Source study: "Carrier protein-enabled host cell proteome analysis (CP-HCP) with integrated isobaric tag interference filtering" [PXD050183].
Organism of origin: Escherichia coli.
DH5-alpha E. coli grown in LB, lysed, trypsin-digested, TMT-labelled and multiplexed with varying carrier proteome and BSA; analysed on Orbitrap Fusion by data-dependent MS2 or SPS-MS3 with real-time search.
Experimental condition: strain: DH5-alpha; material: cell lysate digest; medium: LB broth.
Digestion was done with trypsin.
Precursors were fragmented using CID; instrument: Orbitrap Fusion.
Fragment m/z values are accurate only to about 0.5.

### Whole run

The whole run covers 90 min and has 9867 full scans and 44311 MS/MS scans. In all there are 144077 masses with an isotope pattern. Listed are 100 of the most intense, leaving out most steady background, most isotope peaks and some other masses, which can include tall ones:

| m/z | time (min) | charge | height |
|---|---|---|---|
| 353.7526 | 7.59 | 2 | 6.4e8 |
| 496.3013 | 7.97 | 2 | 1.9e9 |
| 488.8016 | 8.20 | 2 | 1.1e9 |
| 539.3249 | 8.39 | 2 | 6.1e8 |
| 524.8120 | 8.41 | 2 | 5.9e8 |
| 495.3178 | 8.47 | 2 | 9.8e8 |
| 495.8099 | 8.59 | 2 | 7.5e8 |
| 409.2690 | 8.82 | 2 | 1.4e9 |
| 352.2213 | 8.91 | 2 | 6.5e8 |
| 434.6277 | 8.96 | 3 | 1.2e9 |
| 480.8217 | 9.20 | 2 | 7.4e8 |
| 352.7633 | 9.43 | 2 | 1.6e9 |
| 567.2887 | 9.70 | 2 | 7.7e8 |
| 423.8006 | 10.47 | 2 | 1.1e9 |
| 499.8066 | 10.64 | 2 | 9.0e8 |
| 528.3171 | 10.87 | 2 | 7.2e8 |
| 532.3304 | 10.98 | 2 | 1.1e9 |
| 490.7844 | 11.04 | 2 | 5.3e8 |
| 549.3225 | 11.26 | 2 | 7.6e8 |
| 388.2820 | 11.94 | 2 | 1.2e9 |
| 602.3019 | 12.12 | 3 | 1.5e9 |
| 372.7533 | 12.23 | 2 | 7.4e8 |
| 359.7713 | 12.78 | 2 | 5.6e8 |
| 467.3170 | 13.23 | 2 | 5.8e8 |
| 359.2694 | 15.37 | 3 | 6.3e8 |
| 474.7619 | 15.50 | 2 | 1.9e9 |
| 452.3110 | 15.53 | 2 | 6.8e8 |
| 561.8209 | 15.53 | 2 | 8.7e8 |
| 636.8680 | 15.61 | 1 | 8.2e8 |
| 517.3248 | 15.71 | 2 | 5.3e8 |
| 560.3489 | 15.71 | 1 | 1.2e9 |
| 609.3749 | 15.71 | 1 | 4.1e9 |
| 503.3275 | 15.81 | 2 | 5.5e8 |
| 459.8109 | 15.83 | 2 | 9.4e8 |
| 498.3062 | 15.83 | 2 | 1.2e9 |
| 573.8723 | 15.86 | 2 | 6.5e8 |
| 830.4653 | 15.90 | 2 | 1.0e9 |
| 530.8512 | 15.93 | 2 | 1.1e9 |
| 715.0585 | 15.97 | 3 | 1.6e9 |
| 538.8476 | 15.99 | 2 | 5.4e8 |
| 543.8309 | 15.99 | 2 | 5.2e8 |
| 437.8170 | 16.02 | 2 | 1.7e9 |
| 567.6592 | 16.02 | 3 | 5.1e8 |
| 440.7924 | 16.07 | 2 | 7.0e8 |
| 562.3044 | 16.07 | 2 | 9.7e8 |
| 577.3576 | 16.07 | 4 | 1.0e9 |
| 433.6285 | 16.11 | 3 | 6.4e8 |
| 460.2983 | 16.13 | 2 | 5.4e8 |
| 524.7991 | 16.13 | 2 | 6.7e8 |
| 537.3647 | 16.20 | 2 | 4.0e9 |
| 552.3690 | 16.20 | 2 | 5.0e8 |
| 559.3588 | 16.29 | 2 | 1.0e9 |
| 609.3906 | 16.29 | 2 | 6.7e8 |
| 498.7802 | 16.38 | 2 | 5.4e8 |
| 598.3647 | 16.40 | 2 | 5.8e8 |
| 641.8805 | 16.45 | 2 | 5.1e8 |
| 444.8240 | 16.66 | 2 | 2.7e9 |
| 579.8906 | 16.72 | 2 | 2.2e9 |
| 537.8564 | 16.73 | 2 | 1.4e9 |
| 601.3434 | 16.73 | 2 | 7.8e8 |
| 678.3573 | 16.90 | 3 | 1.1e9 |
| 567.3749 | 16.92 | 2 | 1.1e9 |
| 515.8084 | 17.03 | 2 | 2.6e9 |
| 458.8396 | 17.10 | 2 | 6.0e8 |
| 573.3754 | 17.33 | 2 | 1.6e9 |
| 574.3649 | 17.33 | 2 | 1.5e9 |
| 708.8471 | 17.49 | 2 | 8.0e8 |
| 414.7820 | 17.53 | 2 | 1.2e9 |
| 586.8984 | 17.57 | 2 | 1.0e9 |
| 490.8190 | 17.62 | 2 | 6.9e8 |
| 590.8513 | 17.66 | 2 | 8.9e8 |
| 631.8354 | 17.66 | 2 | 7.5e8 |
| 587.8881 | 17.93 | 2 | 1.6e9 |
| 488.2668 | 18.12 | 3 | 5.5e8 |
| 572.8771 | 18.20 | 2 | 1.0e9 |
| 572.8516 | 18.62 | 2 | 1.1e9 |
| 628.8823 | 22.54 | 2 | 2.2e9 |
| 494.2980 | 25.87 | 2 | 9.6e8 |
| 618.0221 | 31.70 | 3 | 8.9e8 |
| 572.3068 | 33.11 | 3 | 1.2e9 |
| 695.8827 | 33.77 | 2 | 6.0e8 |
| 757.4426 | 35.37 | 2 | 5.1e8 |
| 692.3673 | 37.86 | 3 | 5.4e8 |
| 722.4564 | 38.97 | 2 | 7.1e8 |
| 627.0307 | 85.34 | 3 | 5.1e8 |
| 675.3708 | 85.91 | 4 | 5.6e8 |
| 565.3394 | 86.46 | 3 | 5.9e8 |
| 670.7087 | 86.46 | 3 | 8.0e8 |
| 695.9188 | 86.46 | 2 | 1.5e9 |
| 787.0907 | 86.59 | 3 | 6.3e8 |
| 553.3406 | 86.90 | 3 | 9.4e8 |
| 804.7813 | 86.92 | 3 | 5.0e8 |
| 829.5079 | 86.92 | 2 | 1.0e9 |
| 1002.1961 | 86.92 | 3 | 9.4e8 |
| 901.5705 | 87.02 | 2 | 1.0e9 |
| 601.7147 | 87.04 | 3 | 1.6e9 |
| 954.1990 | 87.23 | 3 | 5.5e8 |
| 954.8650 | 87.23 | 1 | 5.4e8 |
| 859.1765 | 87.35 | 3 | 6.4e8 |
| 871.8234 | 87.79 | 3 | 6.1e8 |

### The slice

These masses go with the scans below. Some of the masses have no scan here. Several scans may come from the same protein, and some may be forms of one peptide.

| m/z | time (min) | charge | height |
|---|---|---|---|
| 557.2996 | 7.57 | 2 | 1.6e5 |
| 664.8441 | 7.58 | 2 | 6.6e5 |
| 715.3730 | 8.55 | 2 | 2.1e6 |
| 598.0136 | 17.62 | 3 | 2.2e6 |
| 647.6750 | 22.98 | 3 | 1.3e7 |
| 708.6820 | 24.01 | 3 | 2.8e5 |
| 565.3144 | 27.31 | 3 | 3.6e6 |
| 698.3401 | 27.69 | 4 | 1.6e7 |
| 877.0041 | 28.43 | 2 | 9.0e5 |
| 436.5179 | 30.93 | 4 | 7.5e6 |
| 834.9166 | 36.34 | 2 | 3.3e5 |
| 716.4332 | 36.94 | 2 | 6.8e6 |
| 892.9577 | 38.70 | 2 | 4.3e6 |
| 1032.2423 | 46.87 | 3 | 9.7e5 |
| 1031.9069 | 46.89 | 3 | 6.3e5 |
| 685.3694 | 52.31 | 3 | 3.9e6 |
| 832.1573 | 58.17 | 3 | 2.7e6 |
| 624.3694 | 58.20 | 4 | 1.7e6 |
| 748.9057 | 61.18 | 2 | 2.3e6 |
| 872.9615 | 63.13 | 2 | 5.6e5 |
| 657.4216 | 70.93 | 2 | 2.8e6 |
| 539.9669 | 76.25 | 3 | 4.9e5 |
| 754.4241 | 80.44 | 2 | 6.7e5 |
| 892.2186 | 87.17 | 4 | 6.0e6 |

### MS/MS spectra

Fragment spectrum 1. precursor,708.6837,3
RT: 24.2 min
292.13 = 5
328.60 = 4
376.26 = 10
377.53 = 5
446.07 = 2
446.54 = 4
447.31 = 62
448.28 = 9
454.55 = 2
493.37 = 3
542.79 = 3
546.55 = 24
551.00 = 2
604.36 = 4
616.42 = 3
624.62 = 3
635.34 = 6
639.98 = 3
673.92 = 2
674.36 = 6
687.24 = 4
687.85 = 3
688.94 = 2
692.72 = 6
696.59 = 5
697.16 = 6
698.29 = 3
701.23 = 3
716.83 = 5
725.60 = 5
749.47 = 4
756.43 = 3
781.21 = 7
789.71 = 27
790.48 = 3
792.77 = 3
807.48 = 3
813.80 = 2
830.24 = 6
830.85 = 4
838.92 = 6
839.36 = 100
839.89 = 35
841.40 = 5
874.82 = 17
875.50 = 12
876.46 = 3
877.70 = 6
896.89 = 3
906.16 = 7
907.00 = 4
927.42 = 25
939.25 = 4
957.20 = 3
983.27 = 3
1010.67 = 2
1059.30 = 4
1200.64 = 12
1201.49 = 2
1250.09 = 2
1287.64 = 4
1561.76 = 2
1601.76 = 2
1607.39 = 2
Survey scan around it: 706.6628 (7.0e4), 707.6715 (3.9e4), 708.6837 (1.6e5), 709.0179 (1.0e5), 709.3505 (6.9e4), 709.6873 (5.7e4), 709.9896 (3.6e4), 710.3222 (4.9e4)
Peak identities:
mz,ion
292.13,b3
376.26,y1
447.31,y2
448.28,y2 isotope
546.55,y3
674.36,y4
789.71,b14++
839.36,b15++
874.82,b16++
1200.64,b11
1201.49,b11 isotope
1287.64,b12
ID: FSGNYGNMTEVSYQVAK(tmt)
Est. probability: 99%
Protein: Protein YdgH (ydgH, P76177)

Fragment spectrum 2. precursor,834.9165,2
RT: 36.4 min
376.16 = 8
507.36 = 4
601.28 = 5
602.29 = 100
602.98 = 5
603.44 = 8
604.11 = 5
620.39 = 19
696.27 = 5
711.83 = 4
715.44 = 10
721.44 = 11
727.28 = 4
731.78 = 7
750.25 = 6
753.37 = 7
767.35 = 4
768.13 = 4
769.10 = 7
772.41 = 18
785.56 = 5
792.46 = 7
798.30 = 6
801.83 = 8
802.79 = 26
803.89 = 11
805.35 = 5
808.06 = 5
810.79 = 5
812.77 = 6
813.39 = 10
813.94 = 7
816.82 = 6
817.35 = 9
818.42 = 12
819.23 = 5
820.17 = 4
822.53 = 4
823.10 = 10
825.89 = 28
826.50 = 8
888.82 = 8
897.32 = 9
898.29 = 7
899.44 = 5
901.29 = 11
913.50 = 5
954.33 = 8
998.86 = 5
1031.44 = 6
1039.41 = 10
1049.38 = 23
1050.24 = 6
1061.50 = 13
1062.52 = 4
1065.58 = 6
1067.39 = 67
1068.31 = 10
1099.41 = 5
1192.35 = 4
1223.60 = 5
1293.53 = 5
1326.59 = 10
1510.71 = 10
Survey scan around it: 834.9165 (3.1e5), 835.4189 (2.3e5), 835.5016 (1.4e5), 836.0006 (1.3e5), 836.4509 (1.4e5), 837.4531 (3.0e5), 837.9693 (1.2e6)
Peak identities:
mz,ion
376.16,y1
602.29,y3
715.44,y4
750.25,b6-H2O
768.13,b6
772.41,y5
825.89,precursor-H2O++
897.32,b7
898.29,b7 isotope
901.29,y6
954.33,b8
1039.41,a9
1049.38,b9-H2O
1050.24,b9-H2O isotope
1061.50,y7
1062.52,y7 isotope
1067.39,b9
1068.31,b9 isotope
1293.53,b11
ID: LFTDMC(cam)EGLPEK(tmt)
Est. probability: 99%
Protein: Galactoside O-acetyltransferase (lacA, P07464)

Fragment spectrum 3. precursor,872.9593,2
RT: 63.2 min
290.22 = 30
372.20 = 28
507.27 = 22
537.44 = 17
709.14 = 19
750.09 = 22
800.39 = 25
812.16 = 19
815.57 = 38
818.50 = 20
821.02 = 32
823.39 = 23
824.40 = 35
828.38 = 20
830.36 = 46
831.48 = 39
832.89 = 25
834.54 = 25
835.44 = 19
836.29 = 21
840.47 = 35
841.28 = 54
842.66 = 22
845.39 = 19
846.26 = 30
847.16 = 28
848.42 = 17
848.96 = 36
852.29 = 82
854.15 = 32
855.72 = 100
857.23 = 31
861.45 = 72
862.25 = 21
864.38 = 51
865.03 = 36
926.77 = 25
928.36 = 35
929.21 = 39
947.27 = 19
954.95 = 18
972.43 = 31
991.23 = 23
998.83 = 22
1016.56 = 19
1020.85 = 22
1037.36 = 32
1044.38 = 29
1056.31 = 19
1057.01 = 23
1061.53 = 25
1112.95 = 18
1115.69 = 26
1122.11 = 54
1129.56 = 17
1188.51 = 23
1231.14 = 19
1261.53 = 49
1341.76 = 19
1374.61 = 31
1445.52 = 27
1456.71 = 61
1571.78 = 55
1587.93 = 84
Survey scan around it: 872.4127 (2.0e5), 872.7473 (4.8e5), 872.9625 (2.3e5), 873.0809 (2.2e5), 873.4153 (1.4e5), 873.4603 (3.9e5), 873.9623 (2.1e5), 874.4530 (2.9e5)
Peak identities:
mz,ion
290.22,y2
372.20,b2
800.39,y6-NH3
864.38,precursor-H2O++
928.36,b7
ID: (tmt)-AAIAEENWLLDDR
Est. probability: 90%
Protein: Esterase YjfP (yjfP, P39298)

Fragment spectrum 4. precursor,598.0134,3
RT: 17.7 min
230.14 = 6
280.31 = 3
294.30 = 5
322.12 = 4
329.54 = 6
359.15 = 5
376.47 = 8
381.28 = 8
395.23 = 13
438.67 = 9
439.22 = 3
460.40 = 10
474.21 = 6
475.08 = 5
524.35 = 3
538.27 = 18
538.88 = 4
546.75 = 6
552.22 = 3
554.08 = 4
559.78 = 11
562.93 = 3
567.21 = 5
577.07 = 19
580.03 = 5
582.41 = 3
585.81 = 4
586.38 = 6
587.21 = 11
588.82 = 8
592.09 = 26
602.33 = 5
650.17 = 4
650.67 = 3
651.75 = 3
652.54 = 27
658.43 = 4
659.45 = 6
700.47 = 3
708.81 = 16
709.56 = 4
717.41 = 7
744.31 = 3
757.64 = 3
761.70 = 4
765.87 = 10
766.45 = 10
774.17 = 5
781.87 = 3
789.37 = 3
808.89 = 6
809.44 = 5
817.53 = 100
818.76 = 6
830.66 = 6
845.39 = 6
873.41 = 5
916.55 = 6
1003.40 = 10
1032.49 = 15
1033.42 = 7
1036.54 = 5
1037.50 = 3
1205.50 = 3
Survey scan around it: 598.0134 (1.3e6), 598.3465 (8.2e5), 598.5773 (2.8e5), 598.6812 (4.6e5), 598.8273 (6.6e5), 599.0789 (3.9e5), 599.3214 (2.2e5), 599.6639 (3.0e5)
Peak identities:
mz,ion
376.47,y3
395.23,b3++
438.67,b4++
538.27,b6++
592.09,precursor-H2O+++
602.33,y5
652.54,b8++
658.43,b2
708.81,b9++
717.41,y6
765.87,b10++
789.37,b3
809.44,b11++
845.39,y7
916.55,y8
1003.40,y9
1205.50,y11
ID: (tmt)-K(tmt)AMSAQDLLNSR
Est. probability: 99%
Protein: Methionyl-tRNA formyltransferase (fmt, Q8X8F1)

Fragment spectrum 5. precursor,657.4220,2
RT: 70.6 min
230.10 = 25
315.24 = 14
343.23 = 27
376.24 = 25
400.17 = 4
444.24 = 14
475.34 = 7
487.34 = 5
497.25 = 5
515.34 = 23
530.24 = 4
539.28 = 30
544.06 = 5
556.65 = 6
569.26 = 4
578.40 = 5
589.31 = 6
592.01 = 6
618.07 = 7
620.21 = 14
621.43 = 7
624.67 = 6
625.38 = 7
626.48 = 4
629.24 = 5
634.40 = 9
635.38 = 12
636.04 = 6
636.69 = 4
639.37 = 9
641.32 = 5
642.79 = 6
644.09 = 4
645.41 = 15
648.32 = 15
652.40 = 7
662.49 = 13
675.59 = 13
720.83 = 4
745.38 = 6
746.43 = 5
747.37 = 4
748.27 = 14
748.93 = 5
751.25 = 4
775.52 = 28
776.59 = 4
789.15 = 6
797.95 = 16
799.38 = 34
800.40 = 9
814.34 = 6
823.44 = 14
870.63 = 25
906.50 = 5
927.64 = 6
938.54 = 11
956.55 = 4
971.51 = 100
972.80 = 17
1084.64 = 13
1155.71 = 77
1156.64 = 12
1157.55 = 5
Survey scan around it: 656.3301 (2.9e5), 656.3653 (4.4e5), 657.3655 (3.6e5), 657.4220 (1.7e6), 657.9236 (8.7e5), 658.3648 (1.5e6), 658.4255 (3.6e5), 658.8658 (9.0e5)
Peak identities:
mz,ion
315.24,a1
343.23,b1
376.24,y1
444.24,b2
487.34,a3
497.25,b3-H2O
515.34,b3
539.28,y2
634.40,y3-H2O or a4
635.38,y3-NH3
648.32,precursor-H2O++
652.40,y3
662.49,b4
775.52,b5
776.59,b5 isotope
799.38,y4
800.40,y4 isotope
870.63,y5
938.54,b6
971.51,y6
ID: (tmt)-ITAFIYK(tmt)
Est. probability: 99%
Protein: Protein YdgH (ydgH, P76177)

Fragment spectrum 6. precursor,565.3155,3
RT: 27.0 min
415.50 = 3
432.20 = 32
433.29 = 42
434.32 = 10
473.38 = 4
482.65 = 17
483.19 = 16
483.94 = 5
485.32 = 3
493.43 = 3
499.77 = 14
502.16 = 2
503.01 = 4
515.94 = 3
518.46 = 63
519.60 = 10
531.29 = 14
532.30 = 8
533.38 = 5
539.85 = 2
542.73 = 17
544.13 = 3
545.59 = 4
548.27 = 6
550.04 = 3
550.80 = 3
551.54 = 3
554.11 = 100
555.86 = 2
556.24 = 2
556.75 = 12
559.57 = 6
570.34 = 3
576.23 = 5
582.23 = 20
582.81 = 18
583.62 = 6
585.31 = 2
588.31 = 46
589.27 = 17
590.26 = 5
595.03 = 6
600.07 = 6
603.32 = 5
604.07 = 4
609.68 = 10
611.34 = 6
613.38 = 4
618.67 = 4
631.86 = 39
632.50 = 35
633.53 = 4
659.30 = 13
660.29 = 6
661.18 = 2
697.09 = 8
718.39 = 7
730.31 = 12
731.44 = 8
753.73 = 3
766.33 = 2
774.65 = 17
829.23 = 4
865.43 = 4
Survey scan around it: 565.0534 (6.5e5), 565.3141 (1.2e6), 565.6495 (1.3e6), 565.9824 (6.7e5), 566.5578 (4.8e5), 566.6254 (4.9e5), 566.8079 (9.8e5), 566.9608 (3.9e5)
Peak identities:
mz,ion
432.20,y3
433.29,b6++
482.65,b7++
518.46,b8++
531.29,y4
554.11,b9++
582.23,b10++
588.31,y5
589.27,y5 isotope
631.86,b11++
659.30,y6
660.29,y6 isotope
730.31,y7
766.33,b5
865.43,b6
ID: (tmt)-DIPPNVVAAGVPC(cam)R
Est. probability: 90%
Protein: Galactoside O-acetyltransferase (lacA, P07464)

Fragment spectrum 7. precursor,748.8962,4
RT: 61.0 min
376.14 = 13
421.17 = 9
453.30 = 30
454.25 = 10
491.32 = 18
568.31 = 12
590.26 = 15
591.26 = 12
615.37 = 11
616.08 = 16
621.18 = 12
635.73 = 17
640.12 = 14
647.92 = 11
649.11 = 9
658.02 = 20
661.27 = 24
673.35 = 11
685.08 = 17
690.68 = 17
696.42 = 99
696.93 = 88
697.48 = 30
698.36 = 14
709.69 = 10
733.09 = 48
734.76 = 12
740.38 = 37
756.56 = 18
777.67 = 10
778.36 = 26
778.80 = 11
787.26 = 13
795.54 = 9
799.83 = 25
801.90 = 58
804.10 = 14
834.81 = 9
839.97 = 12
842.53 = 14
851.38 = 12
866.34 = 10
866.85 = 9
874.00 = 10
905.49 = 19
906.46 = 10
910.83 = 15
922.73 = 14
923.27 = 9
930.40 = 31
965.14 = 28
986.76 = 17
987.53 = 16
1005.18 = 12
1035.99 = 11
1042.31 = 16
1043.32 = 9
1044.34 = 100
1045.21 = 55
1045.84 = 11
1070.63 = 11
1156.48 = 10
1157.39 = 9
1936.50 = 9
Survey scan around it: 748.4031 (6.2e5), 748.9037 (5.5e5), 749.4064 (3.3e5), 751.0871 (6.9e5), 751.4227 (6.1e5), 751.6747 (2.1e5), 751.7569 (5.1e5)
Peak identities: nothing assigned
ID: unidentified

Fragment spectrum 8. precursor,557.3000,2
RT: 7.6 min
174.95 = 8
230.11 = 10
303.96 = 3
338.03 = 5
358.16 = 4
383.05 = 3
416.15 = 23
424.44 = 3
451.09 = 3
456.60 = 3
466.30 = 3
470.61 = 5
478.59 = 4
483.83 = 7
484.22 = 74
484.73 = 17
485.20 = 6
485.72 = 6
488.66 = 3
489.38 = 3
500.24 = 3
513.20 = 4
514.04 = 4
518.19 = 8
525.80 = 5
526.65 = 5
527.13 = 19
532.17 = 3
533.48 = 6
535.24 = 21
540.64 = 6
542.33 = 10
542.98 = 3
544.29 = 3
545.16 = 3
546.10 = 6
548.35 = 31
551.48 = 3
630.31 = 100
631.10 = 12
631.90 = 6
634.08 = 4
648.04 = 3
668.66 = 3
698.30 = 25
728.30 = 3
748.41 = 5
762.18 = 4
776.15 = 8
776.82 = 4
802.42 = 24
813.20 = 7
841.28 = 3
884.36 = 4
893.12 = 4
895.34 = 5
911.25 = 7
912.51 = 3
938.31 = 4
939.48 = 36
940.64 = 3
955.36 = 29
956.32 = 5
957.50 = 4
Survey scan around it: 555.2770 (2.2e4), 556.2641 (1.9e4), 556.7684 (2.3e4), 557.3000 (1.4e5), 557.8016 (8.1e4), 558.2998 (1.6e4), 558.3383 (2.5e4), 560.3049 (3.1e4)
Peak identities:
mz,ion
416.15,b2
466.30,y4-H2O
484.22,y4
548.35,precursor-H2O++
630.31,b4
698.30,y6
802.42,b6
939.48,b7
940.64,b7 isotope
ID: (tmt)-ADVDTAHR
Est. probability: 98%
Protein: HTH-type transcriptional regulator YjdC (yjdC, P0ACU7)

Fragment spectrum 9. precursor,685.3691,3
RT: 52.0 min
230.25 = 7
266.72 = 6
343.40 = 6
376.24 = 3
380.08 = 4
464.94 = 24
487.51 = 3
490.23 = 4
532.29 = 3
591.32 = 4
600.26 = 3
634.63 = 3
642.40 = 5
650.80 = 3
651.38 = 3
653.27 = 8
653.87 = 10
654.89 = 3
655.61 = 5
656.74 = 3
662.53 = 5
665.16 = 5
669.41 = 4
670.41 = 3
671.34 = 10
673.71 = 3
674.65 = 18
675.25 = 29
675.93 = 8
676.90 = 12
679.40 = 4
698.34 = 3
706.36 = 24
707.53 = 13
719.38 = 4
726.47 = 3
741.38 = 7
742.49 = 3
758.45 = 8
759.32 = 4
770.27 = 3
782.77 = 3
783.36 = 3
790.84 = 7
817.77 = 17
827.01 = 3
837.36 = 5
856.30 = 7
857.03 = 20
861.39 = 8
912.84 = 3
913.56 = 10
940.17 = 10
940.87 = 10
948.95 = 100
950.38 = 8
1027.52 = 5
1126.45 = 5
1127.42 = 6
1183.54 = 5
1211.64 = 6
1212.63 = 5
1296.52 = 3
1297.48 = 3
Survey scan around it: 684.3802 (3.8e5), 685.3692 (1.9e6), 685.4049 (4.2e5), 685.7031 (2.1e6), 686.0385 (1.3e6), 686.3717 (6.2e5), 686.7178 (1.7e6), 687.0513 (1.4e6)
Peak identities:
mz,ion
343.40,b1
464.94,y6++
532.29,y2
591.32,b3
675.25,y9++
706.36,b4
707.53,b4 isotope
741.38,y4-NH3
742.49,y4-NH3 isotope
758.45,y4
759.32,y4 isotope
837.36,b5
940.87,b12++
1126.45,b7
1183.54,b8
1296.52,b9
ID: (tmt)-LFTDMC(cam)EGLPEK(tmt)R
Est. probability: 99%
Protein: Galactoside O-acetyltransferase (lacA, P07464)

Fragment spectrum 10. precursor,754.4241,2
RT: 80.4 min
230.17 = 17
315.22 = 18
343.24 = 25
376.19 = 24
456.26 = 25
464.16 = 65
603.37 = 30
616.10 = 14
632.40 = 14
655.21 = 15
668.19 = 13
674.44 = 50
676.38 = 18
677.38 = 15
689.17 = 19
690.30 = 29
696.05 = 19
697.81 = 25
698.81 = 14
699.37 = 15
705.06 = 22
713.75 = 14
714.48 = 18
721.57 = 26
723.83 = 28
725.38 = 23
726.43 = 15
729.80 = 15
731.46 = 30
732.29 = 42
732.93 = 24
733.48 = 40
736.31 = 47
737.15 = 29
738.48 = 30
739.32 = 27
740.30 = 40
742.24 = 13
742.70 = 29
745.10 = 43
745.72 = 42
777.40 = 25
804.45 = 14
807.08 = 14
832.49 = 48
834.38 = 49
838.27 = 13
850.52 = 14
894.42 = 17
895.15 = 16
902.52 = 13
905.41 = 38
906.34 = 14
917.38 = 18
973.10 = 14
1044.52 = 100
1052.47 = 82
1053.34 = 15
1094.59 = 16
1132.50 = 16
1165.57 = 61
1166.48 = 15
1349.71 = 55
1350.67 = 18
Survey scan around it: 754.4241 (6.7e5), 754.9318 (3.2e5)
Peak identities:
mz,ion
315.22,a1
343.24,b1
456.26,b2
464.16,y4
603.37,b3
674.44,b4
676.38,y6
731.46,b5
745.10,precursor-H2O++
777.40,y7
804.45,a6
832.49,b6
834.38,y8
905.41,y9
906.34,y9 isotope
1044.52,b8
1052.47,y10
1053.34,y10 isotope
1165.57,y11
1166.48,y11 isotope
ID: (tmt)-IIFAGTPDFAAR
Est. probability: 90%
Protein: Methionyl-tRNA formyltransferase (fmt, Q8X8F1)

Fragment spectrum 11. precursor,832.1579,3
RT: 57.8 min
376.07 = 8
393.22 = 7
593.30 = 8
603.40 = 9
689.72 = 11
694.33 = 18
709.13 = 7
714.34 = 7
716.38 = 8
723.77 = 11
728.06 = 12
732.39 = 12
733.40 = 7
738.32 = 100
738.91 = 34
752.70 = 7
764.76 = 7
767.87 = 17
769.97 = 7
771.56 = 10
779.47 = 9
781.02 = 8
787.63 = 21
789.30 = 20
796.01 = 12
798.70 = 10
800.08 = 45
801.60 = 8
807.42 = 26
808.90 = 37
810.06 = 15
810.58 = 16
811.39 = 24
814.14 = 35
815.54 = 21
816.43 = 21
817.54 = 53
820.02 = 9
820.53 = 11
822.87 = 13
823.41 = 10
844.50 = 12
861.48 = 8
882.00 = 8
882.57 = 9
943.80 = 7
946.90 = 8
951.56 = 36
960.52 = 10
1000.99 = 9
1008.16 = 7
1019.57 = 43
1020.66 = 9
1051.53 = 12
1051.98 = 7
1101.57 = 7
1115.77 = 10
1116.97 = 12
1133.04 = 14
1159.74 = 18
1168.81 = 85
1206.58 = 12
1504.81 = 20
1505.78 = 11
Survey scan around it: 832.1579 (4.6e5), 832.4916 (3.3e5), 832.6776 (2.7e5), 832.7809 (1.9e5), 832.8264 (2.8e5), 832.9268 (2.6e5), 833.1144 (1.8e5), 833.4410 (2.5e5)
Peak identities:
mz,ion
376.07,y1
393.22,b1
593.30,b3
603.40,y3
694.33,b4
714.34,y4-H2O
732.39,y4
738.32,y9++
767.87,b10++
779.47,a5
796.01,y10++
807.42,b5
808.90,b11-H2O++ or b11-NH3++
817.54,b11++
844.50,y11++ or y5-NH3
861.48,y5
882.00,b12++
946.90,b13++
951.56,y13++
960.52,y6
1000.99,y14++
1019.57,b7
1020.66,b7 isotope
ID: (tmt)-YTVTLPDGTK(tmt)VEELNK(tmt)
Est. probability: 99%
Protein: Protein YdgH (ydgH, P76177)

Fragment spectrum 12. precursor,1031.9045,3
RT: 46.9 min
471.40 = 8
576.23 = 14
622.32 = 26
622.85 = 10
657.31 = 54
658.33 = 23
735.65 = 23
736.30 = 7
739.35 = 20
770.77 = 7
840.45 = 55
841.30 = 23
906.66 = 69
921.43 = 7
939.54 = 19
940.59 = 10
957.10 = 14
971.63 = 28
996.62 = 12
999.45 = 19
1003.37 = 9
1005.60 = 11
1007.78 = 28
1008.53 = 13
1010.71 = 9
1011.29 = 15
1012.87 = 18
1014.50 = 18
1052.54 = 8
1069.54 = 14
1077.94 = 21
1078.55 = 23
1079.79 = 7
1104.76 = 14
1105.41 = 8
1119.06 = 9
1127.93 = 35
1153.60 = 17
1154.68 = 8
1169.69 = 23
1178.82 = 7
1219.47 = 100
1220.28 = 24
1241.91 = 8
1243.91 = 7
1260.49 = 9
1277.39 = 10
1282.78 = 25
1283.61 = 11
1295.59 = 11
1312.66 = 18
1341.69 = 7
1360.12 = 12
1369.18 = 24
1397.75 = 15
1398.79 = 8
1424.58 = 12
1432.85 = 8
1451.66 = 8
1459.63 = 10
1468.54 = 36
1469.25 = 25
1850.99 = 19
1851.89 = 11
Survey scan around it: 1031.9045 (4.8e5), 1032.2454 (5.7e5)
Peak identities:
mz,ion
471.40,b2
576.23,y3
622.32,b8++
657.31,b4
658.33,b4 isotope
735.65,b10++
739.35,y4
840.45,y5
841.30,y5 isotope
906.66,b13++
921.43,y6-H2O
939.54,y6
940.59,y6 isotope
1052.54,y7
1069.54,b16-NH3++ or b16-H2O++
1078.55,b16++
1104.76,y15++
1119.06,b17-NH3++ or b17-H2O++
1127.93,b17++
1153.60,y8
1154.68,y8 isotope
1219.47,y18++
1243.91,b8
1282.78,y9
1283.61,y9 isotope
1295.59,b20++
1312.66,y20++
1369.18,y21++
1397.75,y10
1398.79,y10 isotope
1850.99,y14
1851.89,y14 isotope
ID: (tmt)-QLADGTAK(tmt)PEVQDETLVTYAEK(tmt)
Est. probability: 99%
Protein: Methionyl-tRNA formyltransferase (fmt, Q8X8F1)

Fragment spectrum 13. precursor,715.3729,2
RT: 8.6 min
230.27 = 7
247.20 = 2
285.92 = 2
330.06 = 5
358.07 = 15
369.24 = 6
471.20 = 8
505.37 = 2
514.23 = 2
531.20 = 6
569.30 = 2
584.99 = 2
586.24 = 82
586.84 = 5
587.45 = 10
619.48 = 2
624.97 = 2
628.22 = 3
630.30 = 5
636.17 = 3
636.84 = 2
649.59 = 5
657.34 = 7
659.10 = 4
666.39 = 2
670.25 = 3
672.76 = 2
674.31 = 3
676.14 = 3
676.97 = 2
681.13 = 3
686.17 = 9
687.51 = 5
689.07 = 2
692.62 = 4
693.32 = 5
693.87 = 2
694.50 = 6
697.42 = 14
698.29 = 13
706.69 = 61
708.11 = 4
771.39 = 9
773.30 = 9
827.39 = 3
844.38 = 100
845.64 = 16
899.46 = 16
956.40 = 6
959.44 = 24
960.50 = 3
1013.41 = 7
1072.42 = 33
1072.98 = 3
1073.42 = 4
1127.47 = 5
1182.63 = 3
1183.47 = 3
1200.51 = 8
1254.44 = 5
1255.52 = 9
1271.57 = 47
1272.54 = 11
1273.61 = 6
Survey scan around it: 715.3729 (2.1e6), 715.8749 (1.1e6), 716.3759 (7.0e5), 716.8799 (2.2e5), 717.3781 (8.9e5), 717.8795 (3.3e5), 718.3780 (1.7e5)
Peak identities:
mz,ion
358.07,b1
471.20,b2
514.23,y5-NH3
531.20,y5
569.30,b3-NH3
586.24,b3
657.34,b4
706.69,precursor-H2O++
771.39,b5
773.30,y7
827.39,y8-NH3
844.38,y8
899.46,b6
956.40,b7
959.44,y9
960.50,y9 isotope
1013.41,b8
1072.42,y10
1127.47,b9
1255.52,b10
ID: (tmt)-QIDANQGGNQR
Est. probability: 99%
Protein: Protein YdgH (ydgH, P76177)

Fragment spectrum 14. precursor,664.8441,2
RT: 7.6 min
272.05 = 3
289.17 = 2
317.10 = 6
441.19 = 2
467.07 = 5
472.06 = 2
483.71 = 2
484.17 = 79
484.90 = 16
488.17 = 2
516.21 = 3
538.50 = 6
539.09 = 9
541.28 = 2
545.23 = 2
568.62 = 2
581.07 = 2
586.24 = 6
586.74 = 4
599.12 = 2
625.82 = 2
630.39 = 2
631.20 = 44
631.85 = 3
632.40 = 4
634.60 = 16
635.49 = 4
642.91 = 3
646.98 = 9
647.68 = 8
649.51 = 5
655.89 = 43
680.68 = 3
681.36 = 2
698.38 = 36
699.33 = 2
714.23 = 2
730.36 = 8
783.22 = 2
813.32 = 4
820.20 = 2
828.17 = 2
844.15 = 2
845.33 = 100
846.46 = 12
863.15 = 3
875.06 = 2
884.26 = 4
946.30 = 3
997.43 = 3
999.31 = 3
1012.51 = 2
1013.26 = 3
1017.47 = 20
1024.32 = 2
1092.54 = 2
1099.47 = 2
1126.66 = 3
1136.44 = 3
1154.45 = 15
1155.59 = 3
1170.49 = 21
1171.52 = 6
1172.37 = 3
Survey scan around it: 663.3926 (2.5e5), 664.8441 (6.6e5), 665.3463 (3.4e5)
Against scan 8, the neutral mass is about 215.09 Da heavier. The peaks in common include scan 8's y4 and y6. Moved by the same mass: scan 8's b2 to 631.20 (b4 here), b4 to 845.33 (b6 here), b6 to 1017.47 (b8 here), b7 to 1154.45 (b9 here).
Peak identities:
mz,ion
289.17,a1
317.10,b1
467.07,y4-NH3
484.17,y4
488.17,a3
516.21,b3
599.12,y5
631.20,b4
655.89,precursor-H2O++
698.38,y6
699.33,y6 isotope
730.36,b5
813.32,y7
845.33,b6
846.46,b6 isotope
884.26,y8
946.30,b7
1017.47,b8
1136.44,b9-H2O
1154.45,b9
1155.59,b9 isotope
ID: (tmt)-SQADVDTAHR
Est. probability: 99%
Protein: HTH-type transcriptional regulator YjdC (yjdC, P0ACU7)

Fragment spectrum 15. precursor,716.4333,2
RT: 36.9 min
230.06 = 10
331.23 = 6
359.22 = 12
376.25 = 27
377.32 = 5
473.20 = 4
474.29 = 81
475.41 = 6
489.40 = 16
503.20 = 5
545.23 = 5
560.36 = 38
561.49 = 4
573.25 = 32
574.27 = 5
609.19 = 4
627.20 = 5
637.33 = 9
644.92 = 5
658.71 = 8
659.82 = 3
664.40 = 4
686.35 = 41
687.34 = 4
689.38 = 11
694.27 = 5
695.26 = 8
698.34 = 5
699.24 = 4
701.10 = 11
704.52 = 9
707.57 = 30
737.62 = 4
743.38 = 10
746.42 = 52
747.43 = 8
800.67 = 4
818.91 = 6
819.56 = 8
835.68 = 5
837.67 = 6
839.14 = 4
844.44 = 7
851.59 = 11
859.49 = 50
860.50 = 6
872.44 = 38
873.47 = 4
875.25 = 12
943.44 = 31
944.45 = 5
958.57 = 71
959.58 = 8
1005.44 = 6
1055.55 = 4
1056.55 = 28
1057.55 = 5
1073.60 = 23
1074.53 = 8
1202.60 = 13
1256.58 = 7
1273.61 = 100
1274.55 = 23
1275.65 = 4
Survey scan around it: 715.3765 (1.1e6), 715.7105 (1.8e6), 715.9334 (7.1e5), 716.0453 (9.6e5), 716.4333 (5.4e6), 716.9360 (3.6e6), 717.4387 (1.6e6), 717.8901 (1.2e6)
Peak identities:
mz,ion
331.23,a1
359.22,b1
376.25,y1
377.32,y1 isotope
474.29,b2
475.41,b2 isotope
489.40,y2
545.23,a3
560.36,y3
561.49,y3 isotope
573.25,b3
574.27,b3 isotope
686.35,b4
687.34,b4 isotope
689.38,y4
707.57,precursor-H2O++
743.38,b5
746.42,y5
747.43,y5 isotope
844.44,a6
859.49,y6
860.50,y6 isotope
872.44,b6
873.47,b6 isotope
943.44,b7
944.45,b7 isotope
958.57,y7
959.58,y7 isotope
1055.55,y8-H2O
1056.55,b8
1057.55,b8 isotope
1073.60,y8
1074.53,y8 isotope
ID: (tmt)-EDVLGEALK(tmt)
Est. probability: 99%
Protein: HTH-type transcriptional regulator YjdC (yjdC, P0ACU7)

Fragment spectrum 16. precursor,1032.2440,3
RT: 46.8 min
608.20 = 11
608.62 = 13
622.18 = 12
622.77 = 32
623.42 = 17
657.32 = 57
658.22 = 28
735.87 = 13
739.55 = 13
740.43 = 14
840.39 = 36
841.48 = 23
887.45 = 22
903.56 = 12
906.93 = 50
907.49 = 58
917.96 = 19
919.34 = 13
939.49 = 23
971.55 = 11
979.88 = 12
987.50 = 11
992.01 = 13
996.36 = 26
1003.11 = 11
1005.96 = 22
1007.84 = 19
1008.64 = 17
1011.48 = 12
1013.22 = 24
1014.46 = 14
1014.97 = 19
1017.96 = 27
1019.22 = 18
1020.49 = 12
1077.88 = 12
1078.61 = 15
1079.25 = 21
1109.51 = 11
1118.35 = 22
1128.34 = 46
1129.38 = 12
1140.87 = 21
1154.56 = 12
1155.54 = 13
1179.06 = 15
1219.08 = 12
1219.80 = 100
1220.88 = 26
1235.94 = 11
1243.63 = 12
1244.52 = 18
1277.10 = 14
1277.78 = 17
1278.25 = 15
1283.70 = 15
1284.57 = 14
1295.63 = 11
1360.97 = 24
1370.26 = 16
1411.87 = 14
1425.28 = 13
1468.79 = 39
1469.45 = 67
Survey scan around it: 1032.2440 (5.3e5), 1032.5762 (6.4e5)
Peak identities:
mz,ion
622.77,b8++
657.32,b4
658.22,b4 isotope
739.55,y4
840.39,y5
841.48,y5 isotope
906.93,b13++
939.49,y6
971.55,b14++
1078.61,b16++
1128.34,b17++
1140.87,y16++
1219.80,y18++
1243.63,b8
1277.10,y19++
1295.63,b20++
ID: (tmt)-QLADGTAK(tmt)PEVQ(deam)DETLVTYAEK(tmt)
Est. probability: 45%
Not ruled out: (tmt)-Q(deam)LADGTAK(tmt)PEVQDETLVTYAEK(tmt) (confidence 20%)
Protein: Methionyl-tRNA formyltransferase (fmt, Q8X8F1), if the peptide is right

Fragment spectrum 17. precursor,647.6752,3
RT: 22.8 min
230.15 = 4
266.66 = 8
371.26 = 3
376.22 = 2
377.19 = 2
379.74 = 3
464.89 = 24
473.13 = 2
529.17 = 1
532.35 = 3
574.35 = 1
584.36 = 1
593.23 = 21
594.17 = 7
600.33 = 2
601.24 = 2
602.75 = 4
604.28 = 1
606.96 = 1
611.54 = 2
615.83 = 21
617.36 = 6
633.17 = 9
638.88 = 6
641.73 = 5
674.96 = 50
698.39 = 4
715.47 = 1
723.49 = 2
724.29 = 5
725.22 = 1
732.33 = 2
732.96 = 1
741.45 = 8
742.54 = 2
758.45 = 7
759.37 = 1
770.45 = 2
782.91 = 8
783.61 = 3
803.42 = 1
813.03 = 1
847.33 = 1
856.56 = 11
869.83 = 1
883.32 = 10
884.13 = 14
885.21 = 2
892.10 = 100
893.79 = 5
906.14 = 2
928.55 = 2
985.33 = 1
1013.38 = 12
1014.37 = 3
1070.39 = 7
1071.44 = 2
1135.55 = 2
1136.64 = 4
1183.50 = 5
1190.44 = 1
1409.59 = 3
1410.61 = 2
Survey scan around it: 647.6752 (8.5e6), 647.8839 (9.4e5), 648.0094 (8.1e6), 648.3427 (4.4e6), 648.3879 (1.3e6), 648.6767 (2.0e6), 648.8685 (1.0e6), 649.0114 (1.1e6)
Relative to scan 9, this peptide measures about 113.08 Da lighter. Shared peaks include scan 9's y2, y4, y6++ and y9++. Moved by the same mass: scan 9's b4 to 593.23 (b3 here), b5 to 724.29 (b4 here), b7 to 1013.38 (b6 here), b8 to 1070.39 (b7 here), b9 to 1183.50 (b8 here).
Peak identities:
mz,ion
266.66,y2++
379.74,y4++
464.89,y6++
532.35,y2
593.23,b3
594.17,b3 isotope
641.73,precursor-H2O+++
674.96,y9++
724.29,b4
725.22,b4 isotope
732.33,y10++
741.45,y4-NH3
742.54,y4-NH3 isotope
758.45,y4
759.37,y4 isotope
782.91,y11++
884.13,b11++
928.55,y6
1013.38,b6
1014.37,b6 isotope
1070.39,b7
1071.44,b7 isotope
1183.50,b8
1409.59,b10
1410.61,b10 isotope
ID: (tmt)-FTDMC(cam)EGLPEK(tmt)R
Est. probability: 99%
Protein: Galactoside O-acetyltransferase (lacA, P07464)

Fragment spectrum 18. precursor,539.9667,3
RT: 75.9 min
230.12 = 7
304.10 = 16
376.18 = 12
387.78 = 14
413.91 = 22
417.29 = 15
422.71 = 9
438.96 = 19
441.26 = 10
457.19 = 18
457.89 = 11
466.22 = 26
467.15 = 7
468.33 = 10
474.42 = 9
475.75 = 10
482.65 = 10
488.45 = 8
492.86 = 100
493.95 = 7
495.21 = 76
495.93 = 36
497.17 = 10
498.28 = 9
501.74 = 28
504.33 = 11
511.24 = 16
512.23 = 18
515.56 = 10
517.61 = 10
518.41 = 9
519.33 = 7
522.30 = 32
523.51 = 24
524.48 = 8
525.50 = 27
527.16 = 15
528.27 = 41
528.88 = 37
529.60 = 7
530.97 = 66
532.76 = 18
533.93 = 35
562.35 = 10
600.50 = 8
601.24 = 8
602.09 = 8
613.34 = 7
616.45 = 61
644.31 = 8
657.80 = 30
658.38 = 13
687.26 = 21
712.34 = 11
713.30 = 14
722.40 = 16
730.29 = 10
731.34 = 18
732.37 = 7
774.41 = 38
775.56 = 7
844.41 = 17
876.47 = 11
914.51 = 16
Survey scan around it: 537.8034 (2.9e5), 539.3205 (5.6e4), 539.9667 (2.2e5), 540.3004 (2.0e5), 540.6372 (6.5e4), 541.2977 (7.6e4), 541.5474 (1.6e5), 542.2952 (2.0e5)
Peak identities:
mz,ion
304.10,y2
387.78,y7++
417.29,y3
466.22,b6++
492.86,b7-H2O++
501.74,b7++
528.27,b8-H2O++ or y4-NH3
533.93,precursor-H2O+++
601.24,b9++
616.45,y5 or a3
644.31,b3
657.80,b10++
687.26,y6
713.30,b4-H2O or b11-H2O++
722.40,b11++
731.34,b4
732.37,b4 isotope
774.41,y7
775.56,y7 isotope
844.41,b5
ID: (tmt)-IDWSLSAAQLER
Est. probability: 99%
Protein: Methionyl-tRNA formyltransferase (fmt, Q8X8F1)

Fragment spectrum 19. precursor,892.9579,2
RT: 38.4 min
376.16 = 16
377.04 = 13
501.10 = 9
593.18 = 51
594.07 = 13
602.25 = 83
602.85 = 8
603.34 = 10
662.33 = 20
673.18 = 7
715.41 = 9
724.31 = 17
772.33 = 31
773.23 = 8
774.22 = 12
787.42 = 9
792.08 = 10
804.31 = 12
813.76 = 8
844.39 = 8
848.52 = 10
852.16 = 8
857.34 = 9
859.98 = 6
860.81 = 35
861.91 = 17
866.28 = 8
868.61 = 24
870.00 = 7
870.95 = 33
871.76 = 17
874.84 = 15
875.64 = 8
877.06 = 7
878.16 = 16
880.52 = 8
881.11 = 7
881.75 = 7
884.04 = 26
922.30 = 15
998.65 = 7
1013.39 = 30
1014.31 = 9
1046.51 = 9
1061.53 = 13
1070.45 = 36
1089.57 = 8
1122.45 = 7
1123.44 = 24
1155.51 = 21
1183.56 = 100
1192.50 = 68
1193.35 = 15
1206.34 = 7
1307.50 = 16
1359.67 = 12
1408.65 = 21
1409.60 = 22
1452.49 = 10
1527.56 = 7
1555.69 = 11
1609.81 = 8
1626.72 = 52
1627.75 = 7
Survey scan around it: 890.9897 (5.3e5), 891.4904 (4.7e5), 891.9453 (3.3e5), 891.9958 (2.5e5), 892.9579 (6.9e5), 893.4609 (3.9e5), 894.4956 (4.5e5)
Relative to scan 2, this peptide measures about 116.08 Da heavier. Shared peaks include scan 2's y1, y3, y4, y5 and y7. Shifted by that mass: scan 2's b7 to 1013.39 (b6 here), b8 to 1070.45 (b7 here), b9 to 1183.56 (b8 here), b11 to 1409.60 (b10 here).
Peak identities:
mz,ion
376.16,y1
593.18,b3
594.07,b3 isotope
602.25,y3
715.41,y4
724.31,b4
772.33,y5
773.23,y5 isotope
866.28,b5-H2O
884.04,precursor-H2O++
1013.39,b6
1014.31,b6 isotope
1061.53,y7
1070.45,b7
1183.56,b8
1192.50,y8
1193.35,y8 isotope
1307.50,y9
1408.65,y10
1409.60,b10
ID: (tmt)-FTDMC(cam)EGLPEK(tmt)
Est. probability: 99%
Protein: Galactoside O-acetyltransferase (lacA, P07464)

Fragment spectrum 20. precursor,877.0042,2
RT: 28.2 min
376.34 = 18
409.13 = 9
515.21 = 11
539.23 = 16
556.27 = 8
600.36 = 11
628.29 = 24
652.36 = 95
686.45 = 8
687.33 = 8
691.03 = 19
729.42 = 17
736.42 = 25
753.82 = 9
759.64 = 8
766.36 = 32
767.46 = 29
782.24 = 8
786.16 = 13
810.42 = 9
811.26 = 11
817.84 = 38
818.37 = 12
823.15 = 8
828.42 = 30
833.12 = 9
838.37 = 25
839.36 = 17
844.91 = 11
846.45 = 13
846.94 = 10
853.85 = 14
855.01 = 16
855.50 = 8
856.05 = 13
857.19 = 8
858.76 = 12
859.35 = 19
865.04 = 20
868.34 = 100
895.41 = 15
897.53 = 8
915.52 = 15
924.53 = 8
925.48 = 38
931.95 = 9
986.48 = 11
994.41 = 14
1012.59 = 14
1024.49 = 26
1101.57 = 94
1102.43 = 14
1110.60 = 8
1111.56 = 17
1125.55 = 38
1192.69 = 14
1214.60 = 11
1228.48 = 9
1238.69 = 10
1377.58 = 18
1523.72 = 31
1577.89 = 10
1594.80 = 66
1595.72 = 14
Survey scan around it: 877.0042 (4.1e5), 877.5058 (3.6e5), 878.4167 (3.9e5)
Peak identities:
mz,ion
376.34,y1
515.21,b3
539.23,y2
600.36,a4
628.29,b4
652.36,y3
729.42,b5
810.42,b6-H2O
828.42,b6
838.37,y5
839.36,y5 isotope
868.34,precursor-H2O++
897.53,b7-H2O
915.52,b7
925.48,y6
986.48,b8
1024.49,y7
1101.57,b9
1102.43,b9 isotope
1125.55,y8
1214.60,b10
1238.69,y9
1377.58,b11
ID: (tmt)-GNNLTVSADLYK(tmt)
Est. probability: 99%
Protein: Protein YdgH (ydgH, P76177)

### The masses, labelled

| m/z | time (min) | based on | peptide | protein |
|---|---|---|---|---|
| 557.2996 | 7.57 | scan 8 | (tmt)-ADVDTAHR | yjdC |
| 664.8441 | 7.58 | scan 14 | (tmt)-SQADVDTAHR | yjdC |
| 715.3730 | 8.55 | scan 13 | (tmt)-QIDANQGGNQR | ydgH |
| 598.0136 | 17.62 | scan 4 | (tmt)-K(tmt)AMSAQDLLNSR | fmt |
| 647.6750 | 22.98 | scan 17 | (tmt)-FTDMC(cam)EGLPEK(tmt)R | lacA |
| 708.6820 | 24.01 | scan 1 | FSGNYGNMTEVSYQVAK(tmt) | ydgH |
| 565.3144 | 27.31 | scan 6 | (tmt)-DIPPNVVAAGVPC(cam)R | lacA |
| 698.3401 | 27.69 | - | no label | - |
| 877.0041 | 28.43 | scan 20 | (tmt)-GNNLTVSADLYK(tmt) | ydgH |
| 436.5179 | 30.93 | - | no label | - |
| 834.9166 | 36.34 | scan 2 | LFTDMC(cam)EGLPEK(tmt) | lacA |
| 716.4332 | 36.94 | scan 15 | (tmt)-EDVLGEALK(tmt) | yjdC |
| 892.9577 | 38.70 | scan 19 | (tmt)-FTDMC(cam)EGLPEK(tmt) | lacA |
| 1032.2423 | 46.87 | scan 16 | (tmt)-QLADGTAK(tmt)PEVQ(deam)DETLVTYAEK(tmt) (only a guess) | fmt, if the peptide is right |
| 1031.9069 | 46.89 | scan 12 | (tmt)-QLADGTAK(tmt)PEVQDETLVTYAEK(tmt) | fmt |
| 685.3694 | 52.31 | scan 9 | (tmt)-LFTDMC(cam)EGLPEK(tmt)R | lacA |
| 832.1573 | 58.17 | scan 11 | (tmt)-YTVTLPDGTK(tmt)VEELNK(tmt) | ydgH |
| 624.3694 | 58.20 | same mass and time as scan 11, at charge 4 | (tmt)-YTVTLPDGTK(tmt)VEELNK(tmt) | ydgH |
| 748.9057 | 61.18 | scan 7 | no label | - |
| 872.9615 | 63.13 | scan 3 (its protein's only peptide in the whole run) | (tmt)-AAIAEENWLLDDR | yjfP (rests on one peptide) |
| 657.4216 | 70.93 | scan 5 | (tmt)-ITAFIYK(tmt) | ydgH |
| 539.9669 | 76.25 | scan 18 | (tmt)-IDWSLSAAQLER | fmt |
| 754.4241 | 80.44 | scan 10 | (tmt)-IIFAGTPDFAAR | fmt |
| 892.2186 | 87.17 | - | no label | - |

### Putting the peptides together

- Scans 1, 5, 11, 13 and 20: 5 peptides of Protein YdgH (ydgH, P76177). These scans cover residues 157-174, 238-253, 267-283 and 303-314 of its 314 residues.
- Scans 2, 6, 9, 17 and 19: 5 peptides of Galactoside O-acetyltransferase (lacA, P07464). These scans cover residues 14-26 and 167-180 of its 203 residues.
- Scans 4, 10, 12 and 18: 4 peptides of Methionyl-tRNA formyltransferase (fmt, Q8X8F1). These scans cover residues 7-18, 186-207, 215-226 and 293-304 of its 315 residues. Scan 16 may belong here too.
- Scans 8, 14 and 15: 3 peptides of HTH-type transcriptional regulator YjdC (yjdC, P0ACU7). These scans cover residues 4-12 and 164-173 of its 191 residues.